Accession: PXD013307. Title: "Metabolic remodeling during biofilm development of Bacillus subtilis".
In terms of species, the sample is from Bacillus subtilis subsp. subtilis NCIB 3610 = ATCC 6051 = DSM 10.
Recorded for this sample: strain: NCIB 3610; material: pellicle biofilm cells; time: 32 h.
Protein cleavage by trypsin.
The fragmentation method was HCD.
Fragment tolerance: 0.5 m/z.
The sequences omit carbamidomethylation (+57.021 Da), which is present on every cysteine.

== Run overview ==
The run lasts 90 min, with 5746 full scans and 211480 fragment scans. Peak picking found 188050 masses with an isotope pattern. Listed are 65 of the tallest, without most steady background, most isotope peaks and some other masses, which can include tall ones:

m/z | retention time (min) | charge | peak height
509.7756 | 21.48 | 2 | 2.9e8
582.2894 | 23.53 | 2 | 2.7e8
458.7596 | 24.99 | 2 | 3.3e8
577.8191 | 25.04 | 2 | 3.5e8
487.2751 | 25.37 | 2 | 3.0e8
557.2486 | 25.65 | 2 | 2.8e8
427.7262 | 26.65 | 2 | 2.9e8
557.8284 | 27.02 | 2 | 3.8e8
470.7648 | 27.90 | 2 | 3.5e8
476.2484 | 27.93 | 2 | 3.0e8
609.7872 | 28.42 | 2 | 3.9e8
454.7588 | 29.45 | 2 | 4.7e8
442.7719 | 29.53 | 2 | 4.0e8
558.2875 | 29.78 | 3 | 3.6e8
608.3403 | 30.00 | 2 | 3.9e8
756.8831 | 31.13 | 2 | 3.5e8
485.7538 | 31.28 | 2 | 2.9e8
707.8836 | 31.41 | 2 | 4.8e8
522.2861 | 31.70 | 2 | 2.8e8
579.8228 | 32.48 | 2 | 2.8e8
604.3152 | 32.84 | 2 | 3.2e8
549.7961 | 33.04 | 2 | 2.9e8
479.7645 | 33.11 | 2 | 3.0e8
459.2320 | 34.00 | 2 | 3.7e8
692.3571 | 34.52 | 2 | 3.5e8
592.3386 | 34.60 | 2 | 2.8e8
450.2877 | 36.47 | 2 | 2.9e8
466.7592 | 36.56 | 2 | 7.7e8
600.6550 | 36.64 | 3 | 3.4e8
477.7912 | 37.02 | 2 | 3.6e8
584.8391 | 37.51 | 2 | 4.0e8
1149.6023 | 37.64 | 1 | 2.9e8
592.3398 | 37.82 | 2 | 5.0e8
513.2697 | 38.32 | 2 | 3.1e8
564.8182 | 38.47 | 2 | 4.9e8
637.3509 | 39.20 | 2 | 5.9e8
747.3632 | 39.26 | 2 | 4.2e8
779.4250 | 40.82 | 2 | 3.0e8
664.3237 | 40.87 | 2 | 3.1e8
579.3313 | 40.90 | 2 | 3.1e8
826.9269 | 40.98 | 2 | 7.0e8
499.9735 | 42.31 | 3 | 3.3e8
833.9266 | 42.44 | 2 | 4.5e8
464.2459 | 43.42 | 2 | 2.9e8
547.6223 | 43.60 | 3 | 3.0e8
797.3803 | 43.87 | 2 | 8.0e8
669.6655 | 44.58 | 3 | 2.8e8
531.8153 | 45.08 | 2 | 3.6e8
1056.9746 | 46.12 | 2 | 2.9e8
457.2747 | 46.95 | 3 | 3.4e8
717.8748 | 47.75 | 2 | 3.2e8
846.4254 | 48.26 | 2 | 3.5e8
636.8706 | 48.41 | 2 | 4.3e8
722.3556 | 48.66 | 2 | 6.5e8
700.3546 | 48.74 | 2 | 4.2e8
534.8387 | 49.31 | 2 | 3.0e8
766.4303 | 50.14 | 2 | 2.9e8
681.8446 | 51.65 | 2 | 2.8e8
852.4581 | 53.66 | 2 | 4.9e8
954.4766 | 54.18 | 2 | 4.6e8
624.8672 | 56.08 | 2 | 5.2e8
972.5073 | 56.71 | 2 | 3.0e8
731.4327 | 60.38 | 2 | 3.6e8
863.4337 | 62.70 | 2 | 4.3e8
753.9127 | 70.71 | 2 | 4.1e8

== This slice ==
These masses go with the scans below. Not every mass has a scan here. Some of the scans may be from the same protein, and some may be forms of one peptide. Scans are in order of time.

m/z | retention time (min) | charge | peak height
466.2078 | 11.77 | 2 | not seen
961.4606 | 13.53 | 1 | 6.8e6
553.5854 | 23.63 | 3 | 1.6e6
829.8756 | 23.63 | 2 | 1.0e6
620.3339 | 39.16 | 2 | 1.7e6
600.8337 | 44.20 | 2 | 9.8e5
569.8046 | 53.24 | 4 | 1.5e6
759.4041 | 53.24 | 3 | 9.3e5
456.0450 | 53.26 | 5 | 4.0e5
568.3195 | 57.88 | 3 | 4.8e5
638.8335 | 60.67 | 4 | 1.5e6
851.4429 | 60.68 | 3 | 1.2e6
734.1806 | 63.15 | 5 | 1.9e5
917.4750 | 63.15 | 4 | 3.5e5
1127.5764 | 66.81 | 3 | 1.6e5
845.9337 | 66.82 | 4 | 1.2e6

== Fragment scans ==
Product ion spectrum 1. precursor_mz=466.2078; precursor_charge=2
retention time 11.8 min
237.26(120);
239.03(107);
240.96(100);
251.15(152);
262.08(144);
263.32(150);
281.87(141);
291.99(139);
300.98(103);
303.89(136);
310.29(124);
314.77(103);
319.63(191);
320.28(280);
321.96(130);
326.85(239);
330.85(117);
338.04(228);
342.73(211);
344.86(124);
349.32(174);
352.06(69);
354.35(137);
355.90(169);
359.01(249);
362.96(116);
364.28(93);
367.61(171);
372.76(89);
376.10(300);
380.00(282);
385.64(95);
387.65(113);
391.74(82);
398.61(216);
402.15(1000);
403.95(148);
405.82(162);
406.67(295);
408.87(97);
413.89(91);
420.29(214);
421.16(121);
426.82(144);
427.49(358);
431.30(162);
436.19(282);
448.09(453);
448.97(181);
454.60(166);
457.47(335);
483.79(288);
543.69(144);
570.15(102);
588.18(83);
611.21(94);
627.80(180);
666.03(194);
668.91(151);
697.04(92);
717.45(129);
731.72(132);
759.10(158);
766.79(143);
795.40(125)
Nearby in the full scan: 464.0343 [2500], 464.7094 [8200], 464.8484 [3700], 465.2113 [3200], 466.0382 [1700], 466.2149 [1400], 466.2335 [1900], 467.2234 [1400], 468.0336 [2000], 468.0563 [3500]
Peptide call: no reliable match

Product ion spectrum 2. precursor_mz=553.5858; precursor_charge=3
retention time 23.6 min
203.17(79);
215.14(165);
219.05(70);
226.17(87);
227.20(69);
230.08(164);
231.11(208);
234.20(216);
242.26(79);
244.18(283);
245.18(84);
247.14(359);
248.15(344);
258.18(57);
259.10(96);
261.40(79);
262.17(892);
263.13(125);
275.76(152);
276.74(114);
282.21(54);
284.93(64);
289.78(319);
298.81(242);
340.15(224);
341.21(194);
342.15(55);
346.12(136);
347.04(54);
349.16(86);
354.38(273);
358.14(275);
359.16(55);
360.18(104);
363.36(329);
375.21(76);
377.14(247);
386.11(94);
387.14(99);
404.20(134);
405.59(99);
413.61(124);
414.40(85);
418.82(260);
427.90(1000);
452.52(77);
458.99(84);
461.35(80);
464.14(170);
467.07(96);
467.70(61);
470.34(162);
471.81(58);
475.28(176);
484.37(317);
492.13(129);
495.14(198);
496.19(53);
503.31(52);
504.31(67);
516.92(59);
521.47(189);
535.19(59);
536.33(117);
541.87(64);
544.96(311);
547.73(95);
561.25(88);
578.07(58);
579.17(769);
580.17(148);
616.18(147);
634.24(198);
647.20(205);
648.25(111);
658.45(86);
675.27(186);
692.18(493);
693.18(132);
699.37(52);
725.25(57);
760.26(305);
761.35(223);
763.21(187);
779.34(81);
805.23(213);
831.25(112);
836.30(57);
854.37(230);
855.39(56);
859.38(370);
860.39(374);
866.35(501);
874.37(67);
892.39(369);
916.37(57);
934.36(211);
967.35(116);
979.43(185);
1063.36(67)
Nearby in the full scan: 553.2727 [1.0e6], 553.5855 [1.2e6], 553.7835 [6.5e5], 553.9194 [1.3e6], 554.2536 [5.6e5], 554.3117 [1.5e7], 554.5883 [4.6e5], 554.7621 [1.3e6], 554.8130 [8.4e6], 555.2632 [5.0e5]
Peptide call: HGYHTEELLSDDSR (secure, 99%)
Ion assignments: 427.90: b7++, 262.17: y2, 579.17: y5, 692.18: y6, 363.36: b6++, 484.37: b8++, 358.14: b3, 418.82: b7-H2O++, 377.14: y3, 298.81: b5++, 854.37: b7, 340.15: b3-H2O, 934.36: y8, 495.14: b4, 675.27: y6-NH3, 580.17: y5 isotope, 693.18: y6 isotope, 492.13: y4, 967.35: b8, 360.18: y3-NH3, 547.73: precursor-H2O+++, 561.25: y5-H2O, 1063.36: y9, 467.70: y8++, 725.25: b6, 836.30: b7-H2O, 916.37: y8-H2O, 855.39: b7 isotope, 496.19: b4 isotope, 699.37: b12++

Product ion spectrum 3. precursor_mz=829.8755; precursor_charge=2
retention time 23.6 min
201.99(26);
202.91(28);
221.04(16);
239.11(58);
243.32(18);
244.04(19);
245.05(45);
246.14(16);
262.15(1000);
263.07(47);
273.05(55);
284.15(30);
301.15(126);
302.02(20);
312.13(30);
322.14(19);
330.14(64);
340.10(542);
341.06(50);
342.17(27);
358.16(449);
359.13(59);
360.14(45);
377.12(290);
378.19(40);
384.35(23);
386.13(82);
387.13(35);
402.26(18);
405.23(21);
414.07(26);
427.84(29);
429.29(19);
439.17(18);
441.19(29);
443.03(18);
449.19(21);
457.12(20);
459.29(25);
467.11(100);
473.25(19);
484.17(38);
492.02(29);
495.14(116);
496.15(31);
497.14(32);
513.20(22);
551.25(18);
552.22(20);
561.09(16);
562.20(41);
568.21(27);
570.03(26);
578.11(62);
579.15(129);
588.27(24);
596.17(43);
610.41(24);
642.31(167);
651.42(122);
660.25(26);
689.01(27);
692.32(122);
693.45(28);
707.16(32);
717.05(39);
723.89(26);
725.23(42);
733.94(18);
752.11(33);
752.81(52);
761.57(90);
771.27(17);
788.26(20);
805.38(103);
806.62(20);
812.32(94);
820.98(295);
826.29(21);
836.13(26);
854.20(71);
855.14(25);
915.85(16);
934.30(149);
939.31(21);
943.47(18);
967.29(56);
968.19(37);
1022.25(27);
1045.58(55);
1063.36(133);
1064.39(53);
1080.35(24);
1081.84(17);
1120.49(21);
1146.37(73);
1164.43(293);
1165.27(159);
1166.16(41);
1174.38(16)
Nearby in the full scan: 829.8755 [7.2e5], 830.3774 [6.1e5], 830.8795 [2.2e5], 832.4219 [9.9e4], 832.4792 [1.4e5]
The same neutral mass as scan 2, at another charge and at about the same time. Shared peaks include scan 2's b8, y2, y3, y4, y5, y6, y8 and y9.
Peptide call: HGYHTEELLSDDSR (secure, 99%)
Ion assignments: 262.15: y2, 340.10: b3-H2O, 358.16: b3, 820.98: precursor-H2O++, 1164.43: y10, 377.12: y3, 1165.27: y10 isotope, 934.30: y8, 1063.36: y9, 579.15: y5, 651.42: y11++, 692.32: y6, 495.14: b4, 805.38: y7, 467.11: a4, 761.57: y13++, 1146.37: y10-H2O, 854.20: b7, 330.14: a3, 578.11: b5-H2O, 967.29: b8, 1064.39: y9 isotope, 245.05: y2-NH3, 596.17: b5, 725.23: b6, 562.20: y5-NH3, 378.19: y3 isotope, 968.19: b8 isotope, 707.16: b6-H2O, 496.15: b4 isotope, 492.02: y4, 693.45: y6 isotope, 568.21: a5, 855.14: b7 isotope, 1080.35: b9

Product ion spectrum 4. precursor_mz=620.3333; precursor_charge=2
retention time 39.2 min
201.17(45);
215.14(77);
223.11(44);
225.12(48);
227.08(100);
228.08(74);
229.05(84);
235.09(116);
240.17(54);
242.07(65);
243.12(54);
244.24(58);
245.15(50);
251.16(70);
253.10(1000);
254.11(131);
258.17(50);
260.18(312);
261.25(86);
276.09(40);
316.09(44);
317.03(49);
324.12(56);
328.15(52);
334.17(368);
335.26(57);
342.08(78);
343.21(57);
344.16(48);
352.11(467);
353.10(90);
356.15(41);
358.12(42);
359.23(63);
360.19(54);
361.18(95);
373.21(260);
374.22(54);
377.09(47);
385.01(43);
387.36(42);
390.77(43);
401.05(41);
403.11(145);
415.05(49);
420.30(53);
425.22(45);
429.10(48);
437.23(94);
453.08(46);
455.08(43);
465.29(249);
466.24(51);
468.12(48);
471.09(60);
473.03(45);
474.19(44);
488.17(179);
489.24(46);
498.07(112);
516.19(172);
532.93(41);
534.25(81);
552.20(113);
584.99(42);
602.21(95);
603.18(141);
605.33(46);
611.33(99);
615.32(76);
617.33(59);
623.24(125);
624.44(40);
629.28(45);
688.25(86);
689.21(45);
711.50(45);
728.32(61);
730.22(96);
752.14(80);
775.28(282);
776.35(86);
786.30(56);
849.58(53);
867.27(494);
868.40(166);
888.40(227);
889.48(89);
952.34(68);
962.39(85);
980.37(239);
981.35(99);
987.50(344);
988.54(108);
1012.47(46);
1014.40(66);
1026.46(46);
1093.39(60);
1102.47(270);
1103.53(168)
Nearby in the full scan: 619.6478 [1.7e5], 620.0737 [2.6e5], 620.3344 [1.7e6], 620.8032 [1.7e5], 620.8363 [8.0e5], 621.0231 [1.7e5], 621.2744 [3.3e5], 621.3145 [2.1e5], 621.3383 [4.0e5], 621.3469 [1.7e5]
Peptide call: HDVISAEDLLK (secure, 99%)
Ion assignments: 253.10: b2, 867.27: b8, 352.11: b3, 334.17: b3-H2O, 987.50: y9, 260.18: y2, 775.28: y7, 1102.47: y10, 373.21: y3, 465.29: b4, 980.37: b9, 888.40: y8, 488.17: y4, 1103.53: y10 isotope, 868.40: b8 isotope, 623.24: b6, 235.09: b2-H2O, 552.20: b5, 988.54: y9 isotope, 981.35: b9 isotope, 611.33: precursor-H2O++, 437.23: a4, 353.10: b3 isotope, 889.48: y8 isotope, 688.25: y6, 776.35: y7 isotope, 962.39: b9-H2O, 534.25: b5-H2O, 1093.39: b10, 617.33: y5, 324.12: a3, 374.22: y3 isotope, 466.24: b4 isotope, 225.12: a2, 489.24: y4 isotope, 605.33: b6-H2O, 689.21: y6 isotope, 356.15: y3-NH3

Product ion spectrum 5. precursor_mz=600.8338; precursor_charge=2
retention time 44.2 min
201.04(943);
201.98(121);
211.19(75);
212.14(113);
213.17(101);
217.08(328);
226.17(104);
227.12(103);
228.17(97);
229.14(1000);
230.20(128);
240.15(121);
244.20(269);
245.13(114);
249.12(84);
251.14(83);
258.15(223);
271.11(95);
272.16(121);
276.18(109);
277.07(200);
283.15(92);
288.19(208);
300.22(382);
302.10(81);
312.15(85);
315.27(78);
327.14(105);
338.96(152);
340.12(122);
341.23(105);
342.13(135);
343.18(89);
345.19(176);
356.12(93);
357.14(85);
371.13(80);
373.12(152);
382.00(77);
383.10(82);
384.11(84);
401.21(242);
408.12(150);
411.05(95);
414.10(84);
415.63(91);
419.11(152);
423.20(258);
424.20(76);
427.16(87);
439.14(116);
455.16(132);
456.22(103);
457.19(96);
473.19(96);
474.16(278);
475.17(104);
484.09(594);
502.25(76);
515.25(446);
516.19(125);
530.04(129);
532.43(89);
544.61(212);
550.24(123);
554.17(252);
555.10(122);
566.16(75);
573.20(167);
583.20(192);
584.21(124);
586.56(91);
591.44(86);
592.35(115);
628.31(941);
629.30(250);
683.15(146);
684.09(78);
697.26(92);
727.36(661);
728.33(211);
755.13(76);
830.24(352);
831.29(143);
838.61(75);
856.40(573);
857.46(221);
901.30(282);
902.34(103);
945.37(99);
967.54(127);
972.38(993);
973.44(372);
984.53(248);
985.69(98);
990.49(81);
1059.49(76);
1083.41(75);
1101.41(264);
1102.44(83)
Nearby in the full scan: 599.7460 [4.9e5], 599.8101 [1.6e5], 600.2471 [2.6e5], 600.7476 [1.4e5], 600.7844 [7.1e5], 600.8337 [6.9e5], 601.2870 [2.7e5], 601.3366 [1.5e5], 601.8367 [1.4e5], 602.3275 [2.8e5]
Peptide call: TDQEVLNILR (secure, 99%)
Ion assignments: 628.31: y5, 727.36: y6, 856.40: y7, 515.25: y4, 217.08: b2, 474.16: b4, 629.30: y5 isotope, 984.53: y8, 401.21: y3, 857.46: y7 isotope, 728.33: y6 isotope, 288.19: y2, 345.19: b3, 573.20: b5, 967.54: y8-NH3, 516.19: y4 isotope, 550.24: y9++, 327.14: b3-H2O, 475.17: b4 isotope, 985.69: y8 isotope, 271.11: y2-NH3

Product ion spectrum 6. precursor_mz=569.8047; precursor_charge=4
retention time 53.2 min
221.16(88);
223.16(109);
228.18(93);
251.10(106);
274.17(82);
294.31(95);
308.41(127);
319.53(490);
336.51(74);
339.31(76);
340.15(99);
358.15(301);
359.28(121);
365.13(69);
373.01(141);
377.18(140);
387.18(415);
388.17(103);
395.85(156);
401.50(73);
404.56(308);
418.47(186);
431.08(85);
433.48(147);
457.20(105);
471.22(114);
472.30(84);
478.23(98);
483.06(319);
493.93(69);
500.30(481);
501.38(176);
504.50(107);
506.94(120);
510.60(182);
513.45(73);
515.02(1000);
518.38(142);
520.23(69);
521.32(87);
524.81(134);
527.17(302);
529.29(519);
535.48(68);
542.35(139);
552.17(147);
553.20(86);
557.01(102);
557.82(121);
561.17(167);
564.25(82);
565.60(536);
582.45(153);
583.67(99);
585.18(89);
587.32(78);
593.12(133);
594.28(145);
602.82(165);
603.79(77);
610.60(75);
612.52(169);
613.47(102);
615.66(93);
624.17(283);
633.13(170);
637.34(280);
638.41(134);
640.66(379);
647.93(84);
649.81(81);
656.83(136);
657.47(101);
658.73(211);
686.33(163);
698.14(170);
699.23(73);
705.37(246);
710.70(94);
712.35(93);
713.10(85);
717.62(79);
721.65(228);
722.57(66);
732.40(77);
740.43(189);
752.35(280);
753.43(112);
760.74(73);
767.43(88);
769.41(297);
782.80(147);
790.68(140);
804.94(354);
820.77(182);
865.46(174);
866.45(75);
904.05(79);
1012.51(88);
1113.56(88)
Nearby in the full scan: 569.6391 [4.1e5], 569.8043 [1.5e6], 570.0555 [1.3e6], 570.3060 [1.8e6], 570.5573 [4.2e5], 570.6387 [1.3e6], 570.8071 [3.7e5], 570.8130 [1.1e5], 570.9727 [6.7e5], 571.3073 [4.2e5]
Peptide call: YGHINLHEAQTFLDHLIVR (secure, 99%)
Ion assignments: 565.60: precursor-H2O++++, 500.30: y4, 387.18: y3, 640.66: y16+++, 483.06: b8++, 527.17: y13+++, 358.15: b3, 752.35: y6, 637.34: y5, 501.38: y4 isotope, 865.46: y7, 582.45: b10++, 518.38: b9++, 656.83: y11++, 638.41: y5 isotope, 506.94: y8++, 753.43: y6 isotope, 388.17: y3 isotope, 585.18: b5, 1113.56: y9, 1012.51: y8, 274.17: y2, 866.45: y7 isotope

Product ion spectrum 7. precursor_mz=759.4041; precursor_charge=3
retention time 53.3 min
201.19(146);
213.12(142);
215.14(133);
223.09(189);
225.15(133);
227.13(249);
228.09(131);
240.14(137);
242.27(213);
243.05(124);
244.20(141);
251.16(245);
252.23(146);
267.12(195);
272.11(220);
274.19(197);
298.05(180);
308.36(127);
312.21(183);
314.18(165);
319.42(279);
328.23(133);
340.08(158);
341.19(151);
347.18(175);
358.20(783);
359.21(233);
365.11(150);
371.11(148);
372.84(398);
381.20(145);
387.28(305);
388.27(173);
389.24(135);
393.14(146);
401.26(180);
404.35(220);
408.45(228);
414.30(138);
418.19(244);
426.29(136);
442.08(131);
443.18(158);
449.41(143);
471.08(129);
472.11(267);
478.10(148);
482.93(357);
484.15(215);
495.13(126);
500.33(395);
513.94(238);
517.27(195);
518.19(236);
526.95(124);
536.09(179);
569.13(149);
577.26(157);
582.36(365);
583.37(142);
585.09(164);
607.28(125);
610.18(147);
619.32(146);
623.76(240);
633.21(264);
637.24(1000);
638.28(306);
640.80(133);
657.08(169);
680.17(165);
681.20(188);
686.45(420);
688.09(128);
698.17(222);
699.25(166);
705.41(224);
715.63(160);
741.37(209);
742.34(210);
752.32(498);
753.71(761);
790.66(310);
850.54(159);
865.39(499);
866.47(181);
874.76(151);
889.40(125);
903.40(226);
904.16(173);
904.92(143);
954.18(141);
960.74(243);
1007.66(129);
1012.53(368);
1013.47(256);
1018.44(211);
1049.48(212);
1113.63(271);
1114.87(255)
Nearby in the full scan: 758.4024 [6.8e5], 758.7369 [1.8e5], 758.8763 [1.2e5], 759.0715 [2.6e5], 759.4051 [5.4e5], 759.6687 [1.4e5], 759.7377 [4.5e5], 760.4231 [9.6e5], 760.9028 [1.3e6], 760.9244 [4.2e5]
The same neutral mass as scan 6, in a different charge state and at about the same time. Recurring here: scan 6's y3, y4, y5, y6, y7, y8, y9 and y11++.
Peptide call: YGHINLHEAQTFLDHLIVR (secure, 99%)
Ion assignments: 637.24: y5, 358.20: b3, 753.71: precursor-H2O+++, 865.39: y7, 752.32: y6, 686.45: y17+++, 500.33: y4, 1012.53: y8, 582.36: b10++, 482.93: b8++, 638.28: y5 isotope, 387.28: y3, 1113.63: y9, 1013.47: y8 isotope, 518.19: b9++, 359.21: b3 isotope, 903.40: y15++, 274.19: y2, 866.47: y7 isotope, 657.08: y11++, 471.08: b4

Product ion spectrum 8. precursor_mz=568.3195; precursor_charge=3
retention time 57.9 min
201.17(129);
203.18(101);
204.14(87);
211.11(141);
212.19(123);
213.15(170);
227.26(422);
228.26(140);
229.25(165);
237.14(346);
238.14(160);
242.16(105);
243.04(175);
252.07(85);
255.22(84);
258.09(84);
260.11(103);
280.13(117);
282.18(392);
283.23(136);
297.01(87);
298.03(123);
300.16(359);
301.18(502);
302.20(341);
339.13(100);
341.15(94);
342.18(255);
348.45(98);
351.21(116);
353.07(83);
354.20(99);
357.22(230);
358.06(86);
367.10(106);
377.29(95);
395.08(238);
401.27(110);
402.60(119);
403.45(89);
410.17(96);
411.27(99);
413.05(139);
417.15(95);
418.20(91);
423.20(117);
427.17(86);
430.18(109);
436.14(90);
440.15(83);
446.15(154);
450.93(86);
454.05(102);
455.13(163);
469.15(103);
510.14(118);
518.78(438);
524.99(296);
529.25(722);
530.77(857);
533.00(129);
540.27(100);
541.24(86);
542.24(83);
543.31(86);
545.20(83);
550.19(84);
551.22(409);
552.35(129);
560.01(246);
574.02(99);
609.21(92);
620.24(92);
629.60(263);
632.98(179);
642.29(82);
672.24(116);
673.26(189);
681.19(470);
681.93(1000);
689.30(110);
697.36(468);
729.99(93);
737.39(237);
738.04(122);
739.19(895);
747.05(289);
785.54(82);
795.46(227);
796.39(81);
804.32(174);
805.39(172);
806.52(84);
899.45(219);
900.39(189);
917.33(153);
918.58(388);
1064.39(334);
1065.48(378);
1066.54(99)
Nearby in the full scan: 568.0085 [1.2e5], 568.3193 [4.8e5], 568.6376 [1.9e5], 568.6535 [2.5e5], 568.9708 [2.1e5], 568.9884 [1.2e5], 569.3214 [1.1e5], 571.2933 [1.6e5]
Peptide call: LIDPSIFLDDKWIK (secure, 99%)
Ion assignments: 739.19: y12++, 530.77: y13+++, 681.19: y11++, 227.26: b2, 1064.39: y8, 629.60: b11++, 342.18: b3, 795.46: y13++, 899.45: b8, 632.98: y10++, 804.32: y6, 446.15: y3, 533.00: y8++, 689.30: y5, 260.11: y2

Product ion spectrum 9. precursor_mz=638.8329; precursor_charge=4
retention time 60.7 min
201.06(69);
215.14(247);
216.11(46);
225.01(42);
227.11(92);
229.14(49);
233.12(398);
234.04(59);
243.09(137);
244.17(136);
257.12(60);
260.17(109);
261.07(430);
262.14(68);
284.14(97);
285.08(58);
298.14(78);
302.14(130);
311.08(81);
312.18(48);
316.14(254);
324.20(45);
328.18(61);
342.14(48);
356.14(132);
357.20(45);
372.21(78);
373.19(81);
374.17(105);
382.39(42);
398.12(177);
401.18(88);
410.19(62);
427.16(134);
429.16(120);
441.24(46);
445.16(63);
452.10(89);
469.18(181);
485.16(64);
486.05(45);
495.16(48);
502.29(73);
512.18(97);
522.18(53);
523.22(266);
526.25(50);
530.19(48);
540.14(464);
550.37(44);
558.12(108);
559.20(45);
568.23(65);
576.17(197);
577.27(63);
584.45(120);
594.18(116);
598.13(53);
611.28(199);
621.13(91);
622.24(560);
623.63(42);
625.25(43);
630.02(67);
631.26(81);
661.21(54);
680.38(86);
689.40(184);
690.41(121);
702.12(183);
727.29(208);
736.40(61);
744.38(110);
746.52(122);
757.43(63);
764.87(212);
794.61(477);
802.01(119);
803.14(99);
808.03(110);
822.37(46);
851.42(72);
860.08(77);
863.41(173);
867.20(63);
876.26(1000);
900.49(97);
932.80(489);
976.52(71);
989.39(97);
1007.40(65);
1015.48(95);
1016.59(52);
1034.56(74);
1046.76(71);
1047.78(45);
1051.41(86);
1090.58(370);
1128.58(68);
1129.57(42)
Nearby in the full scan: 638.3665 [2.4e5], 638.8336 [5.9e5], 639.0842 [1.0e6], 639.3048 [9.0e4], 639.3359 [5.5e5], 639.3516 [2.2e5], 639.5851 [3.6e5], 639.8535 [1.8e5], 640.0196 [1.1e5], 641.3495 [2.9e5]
Peptide call: MEISDIIYGQHHIDGVLEELIK (secure, 99%)
Ion assignments: 876.26: y15++, 622.24: y16+++, 932.80: y16++, 794.61: y14++, 261.07: b2, 233.12: a2, 316.14: y5++, 576.17: b5, 689.40: b6, 702.12: y12++, 243.09: b2-H2O or y2-NH3, 356.14: b3-H2O or y3-NH3, 584.45: y15+++, 744.38: y6, 808.03: y21+++, 260.17: y2, 558.12: b5-H2O, 374.17: b3, 900.49: y8, 989.39: y17++, 1015.48: y9, 373.19: y3, 631.26: y5, 502.29: y4, 1046.76: y18++, 1128.58: y10, 577.27: b5 isotope, 1016.59: y9 isotope, 559.20: b5-H2O isotope, 1129.57: y10 isotope

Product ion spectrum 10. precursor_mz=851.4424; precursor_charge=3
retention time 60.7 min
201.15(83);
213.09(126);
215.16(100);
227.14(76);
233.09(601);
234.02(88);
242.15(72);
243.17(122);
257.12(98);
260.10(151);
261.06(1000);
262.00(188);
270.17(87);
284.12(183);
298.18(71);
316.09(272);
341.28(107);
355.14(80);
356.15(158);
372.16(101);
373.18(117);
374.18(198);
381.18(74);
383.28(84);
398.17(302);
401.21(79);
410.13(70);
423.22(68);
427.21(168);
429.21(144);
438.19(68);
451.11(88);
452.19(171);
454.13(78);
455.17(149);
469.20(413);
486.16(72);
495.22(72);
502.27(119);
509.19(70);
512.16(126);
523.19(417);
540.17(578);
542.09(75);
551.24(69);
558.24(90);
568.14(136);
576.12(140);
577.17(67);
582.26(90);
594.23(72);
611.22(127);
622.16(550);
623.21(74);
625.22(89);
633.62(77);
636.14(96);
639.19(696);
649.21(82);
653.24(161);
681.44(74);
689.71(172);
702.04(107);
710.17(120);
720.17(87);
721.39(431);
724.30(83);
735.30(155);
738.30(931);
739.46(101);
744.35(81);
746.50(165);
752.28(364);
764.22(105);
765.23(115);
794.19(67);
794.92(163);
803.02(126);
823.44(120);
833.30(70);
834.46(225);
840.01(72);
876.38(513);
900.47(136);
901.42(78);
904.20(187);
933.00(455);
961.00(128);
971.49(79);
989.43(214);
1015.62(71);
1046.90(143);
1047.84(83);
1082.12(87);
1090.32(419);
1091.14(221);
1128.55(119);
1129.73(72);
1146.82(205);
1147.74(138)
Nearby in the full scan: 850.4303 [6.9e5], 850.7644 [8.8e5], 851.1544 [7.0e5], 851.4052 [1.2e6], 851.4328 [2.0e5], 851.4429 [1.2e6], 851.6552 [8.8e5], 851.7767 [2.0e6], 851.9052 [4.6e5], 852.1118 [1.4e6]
Same neutral mass as scan 9, at another charge and at about the same time. Shared peaks include that scan's y10, y12++, y14++, y15++, y16++, y16+++, y17++ and y18++.
Peptide call: MEISDIIYGQHHIDGVLEELIK (secure, 99%)
Ion assignments: 261.06: b2, 233.09: a2, 622.16: y16+++, 876.38: y15++, 933.00: y16++, 1090.32: y19++, 989.43: y17++, 1146.82: y20++, 374.18: b3, 794.92: y14++, 356.15: b3-H2O or y3-NH3, 260.10: y2, 1046.90: y18++, 576.12: b5, 900.47: y8, 243.17: b2-H2O or y2-NH3, 502.27: y4, 1128.55: y10, 373.18: y3, 702.04: y12++, 558.24: b5-H2O, 744.35: y6, 901.42: y8 isotope, 633.62: y11++, 242.15: y2-H2O, 1129.73: y10 isotope, 1015.62: y9, 577.17: b5 isotope

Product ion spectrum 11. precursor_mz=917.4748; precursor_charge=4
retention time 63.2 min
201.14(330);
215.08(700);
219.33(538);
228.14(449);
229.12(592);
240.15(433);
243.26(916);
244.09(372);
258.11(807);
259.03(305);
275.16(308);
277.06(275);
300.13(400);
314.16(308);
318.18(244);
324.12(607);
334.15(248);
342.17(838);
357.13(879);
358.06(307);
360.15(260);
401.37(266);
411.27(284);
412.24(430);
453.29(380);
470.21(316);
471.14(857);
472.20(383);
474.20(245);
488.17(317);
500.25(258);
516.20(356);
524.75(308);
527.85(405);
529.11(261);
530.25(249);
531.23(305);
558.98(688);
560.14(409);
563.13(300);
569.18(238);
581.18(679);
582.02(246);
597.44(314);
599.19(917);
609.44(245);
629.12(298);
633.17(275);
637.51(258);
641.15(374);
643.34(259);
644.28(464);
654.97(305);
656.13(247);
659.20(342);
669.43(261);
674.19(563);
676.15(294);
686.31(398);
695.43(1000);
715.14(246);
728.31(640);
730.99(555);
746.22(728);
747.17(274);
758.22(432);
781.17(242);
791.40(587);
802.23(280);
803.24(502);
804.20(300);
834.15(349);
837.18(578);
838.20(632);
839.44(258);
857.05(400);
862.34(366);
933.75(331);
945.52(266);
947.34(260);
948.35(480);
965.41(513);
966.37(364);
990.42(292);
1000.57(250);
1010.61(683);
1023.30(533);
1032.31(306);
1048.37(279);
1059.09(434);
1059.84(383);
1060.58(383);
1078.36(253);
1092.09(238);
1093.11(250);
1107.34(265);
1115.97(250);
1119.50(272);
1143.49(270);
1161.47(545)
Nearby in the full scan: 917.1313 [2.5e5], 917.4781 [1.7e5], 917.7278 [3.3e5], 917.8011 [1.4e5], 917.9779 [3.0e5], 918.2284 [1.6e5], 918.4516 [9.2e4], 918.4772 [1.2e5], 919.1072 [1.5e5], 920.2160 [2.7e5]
Peptide call: ASKNEEVLSLLTSIHPGIQVIEDDIQYDFHQK (secure, 99%)
Ion assignments: 558.98: y4, 837.18: y6, 674.19: y5, 1023.30: y17++, 965.41: y7, 1059.09: b20++, 758.22: b7, 412.24: y3, 966.37: y7 isotope, 659.20: b6, 201.14: b4++, 275.16: y2, 945.52: b18++, 947.34: y7-H2O, 643.34: b12++, 1078.36: y8, 1000.57: b19-H2O++, 1115.97: b21++

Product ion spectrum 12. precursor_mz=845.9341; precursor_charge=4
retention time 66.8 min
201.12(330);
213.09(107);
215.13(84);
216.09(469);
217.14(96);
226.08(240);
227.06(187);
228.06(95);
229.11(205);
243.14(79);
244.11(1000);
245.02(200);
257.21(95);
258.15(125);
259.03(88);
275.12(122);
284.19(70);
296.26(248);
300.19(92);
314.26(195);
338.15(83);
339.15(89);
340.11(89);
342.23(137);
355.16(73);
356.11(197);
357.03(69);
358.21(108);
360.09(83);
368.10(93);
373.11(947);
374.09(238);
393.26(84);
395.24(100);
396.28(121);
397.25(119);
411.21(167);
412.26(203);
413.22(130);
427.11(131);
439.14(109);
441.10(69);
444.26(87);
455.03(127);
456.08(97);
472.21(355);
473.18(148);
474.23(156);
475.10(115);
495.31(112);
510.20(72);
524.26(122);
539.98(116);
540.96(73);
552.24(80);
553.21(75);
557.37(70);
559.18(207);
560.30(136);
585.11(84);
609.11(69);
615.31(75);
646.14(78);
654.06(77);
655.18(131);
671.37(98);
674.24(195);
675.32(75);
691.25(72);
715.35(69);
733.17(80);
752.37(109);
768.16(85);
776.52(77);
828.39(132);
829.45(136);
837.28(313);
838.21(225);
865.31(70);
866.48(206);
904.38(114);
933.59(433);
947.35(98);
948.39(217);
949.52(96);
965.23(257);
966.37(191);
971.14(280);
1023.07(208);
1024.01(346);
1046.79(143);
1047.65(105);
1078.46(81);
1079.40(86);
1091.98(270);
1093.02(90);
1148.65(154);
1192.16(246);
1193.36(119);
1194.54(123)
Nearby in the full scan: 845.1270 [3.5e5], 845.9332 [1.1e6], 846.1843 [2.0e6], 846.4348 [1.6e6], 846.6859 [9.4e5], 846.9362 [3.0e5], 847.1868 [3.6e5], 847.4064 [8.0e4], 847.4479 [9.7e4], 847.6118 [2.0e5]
Against scan 11, the neutral mass is about 286.16 Da lighter. Shared peaks include scan 11's y2, y3, y4, y5, y6, y8 and y17++. Shifted by that mass: scan 11's b6 to 373.11 (b3 here), b7 to 472.21 (b4 here).
Peptide call: NEEVLSLLTSIHPGIQVIEDDIQYDFHQK (secure, 99%)
Ion assignments: 244.11: b2, 373.11: b3, 216.09: a2, 472.21: b4, 837.28: y6, 226.08: b2-H2O, 374.09: b3 isotope, 948.39: y7-NH3, 1023.07: y17++, 559.18: y4, 866.48: b16++ or y22+++, 412.26: y3, 356.11: b3-NH3, 674.24: y5, 473.18: b4 isotope, 258.15: y2-NH3, 275.12: y2, 949.52: y7-NH3 isotope, 1078.46: y8, 675.32: y5 isotope, 355.16: b3-H2O, 557.37: a5, 357.03: b3-NH3 isotope

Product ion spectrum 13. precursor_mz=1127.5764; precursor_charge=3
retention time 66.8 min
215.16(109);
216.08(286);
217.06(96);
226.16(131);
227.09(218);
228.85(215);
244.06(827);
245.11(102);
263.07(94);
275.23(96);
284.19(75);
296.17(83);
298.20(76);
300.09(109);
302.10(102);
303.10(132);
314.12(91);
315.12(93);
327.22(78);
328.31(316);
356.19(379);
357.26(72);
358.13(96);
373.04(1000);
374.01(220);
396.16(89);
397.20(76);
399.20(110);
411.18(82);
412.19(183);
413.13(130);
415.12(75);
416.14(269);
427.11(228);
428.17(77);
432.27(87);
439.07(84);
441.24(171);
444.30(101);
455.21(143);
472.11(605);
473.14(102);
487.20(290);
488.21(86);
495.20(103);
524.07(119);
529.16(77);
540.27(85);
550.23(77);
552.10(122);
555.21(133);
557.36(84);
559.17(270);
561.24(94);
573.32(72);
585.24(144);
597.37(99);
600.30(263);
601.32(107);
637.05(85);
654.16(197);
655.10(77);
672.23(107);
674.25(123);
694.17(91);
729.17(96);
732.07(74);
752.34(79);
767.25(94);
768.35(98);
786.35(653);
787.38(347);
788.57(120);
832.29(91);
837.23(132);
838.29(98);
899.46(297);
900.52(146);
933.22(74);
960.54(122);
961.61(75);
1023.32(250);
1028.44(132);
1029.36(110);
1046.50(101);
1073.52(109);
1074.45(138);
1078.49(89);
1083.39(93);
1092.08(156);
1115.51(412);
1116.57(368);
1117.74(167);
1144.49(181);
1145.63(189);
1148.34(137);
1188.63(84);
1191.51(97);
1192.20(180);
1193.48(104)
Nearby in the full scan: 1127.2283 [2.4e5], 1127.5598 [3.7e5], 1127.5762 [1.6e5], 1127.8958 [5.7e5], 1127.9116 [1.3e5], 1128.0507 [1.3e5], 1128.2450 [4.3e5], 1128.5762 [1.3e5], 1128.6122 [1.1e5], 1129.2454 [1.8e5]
The same neutral mass as scan 12, at another charge and at about the same time. Recurring here: scan 12's b3, b4, y2, y3, y4, y5, y6 and y8.
Peptide call: NEEVLSLLTSIHPGIQVIEDDIQYDFHQK (secure, 99%)
Ion assignments: 373.04: b3, 244.06: b2, 472.11: b4, 559.17: y4, 374.01: b3 isotope, 412.19: y3, 585.24: b5, 837.23: y6, 674.25: y5, 672.23: b6, 1193.48: y9, 473.14: b4 isotope, 597.37: y9++, 1191.51: y20++, 275.23: y2, 1078.49: y8

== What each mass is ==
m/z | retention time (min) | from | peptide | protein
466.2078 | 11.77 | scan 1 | no label | -
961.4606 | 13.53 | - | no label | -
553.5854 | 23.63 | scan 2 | HGYHTEELLSDDSR | ydhJ
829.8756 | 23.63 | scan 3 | HGYHTEELLSDDSR | ydhJ
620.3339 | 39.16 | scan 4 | HDVISAEDLLK | ydhJ
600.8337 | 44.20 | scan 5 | TDQEVLNILR | ydhJ
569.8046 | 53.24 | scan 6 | YGHINLHEAQTFLDHLIVR | ydhJ
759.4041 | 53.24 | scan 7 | YGHINLHEAQTFLDHLIVR | ydhJ
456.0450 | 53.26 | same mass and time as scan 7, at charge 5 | YGHINLHEAQTFLDHLIVR | ydhJ
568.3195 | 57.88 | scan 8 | LIDPSIFLDDKWIK | ydhJ
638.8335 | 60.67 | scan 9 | MEISDIIYGQHHIDGVLEELIK | ydhJ
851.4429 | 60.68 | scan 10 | MEISDIIYGQHHIDGVLEELIK | ydhJ
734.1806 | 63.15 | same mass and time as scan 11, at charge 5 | ASKNEEVLSLLTSIHPGIQVIEDDIQYDFHQK | ydhJ
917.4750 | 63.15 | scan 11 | ASKNEEVLSLLTSIHPGIQVIEDDIQYDFHQK | ydhJ
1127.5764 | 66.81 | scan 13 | NEEVLSLLTSIHPGIQVIEDDIQYDFHQK | ydhJ
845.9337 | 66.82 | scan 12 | NEEVLSLLTSIHPGIQVIEDDIQYDFHQK | ydhJ

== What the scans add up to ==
- Scans 2, 3, 4, 5, 6, 7, 8, 9, 10, 11, 12 and 13: 8 peptides of Uncharacterized protein YdhJ (ydhJ, O05502). These scans cover residues 1-22, 119-132, 158-176, 225-277 and 282-295 of its 325 residues.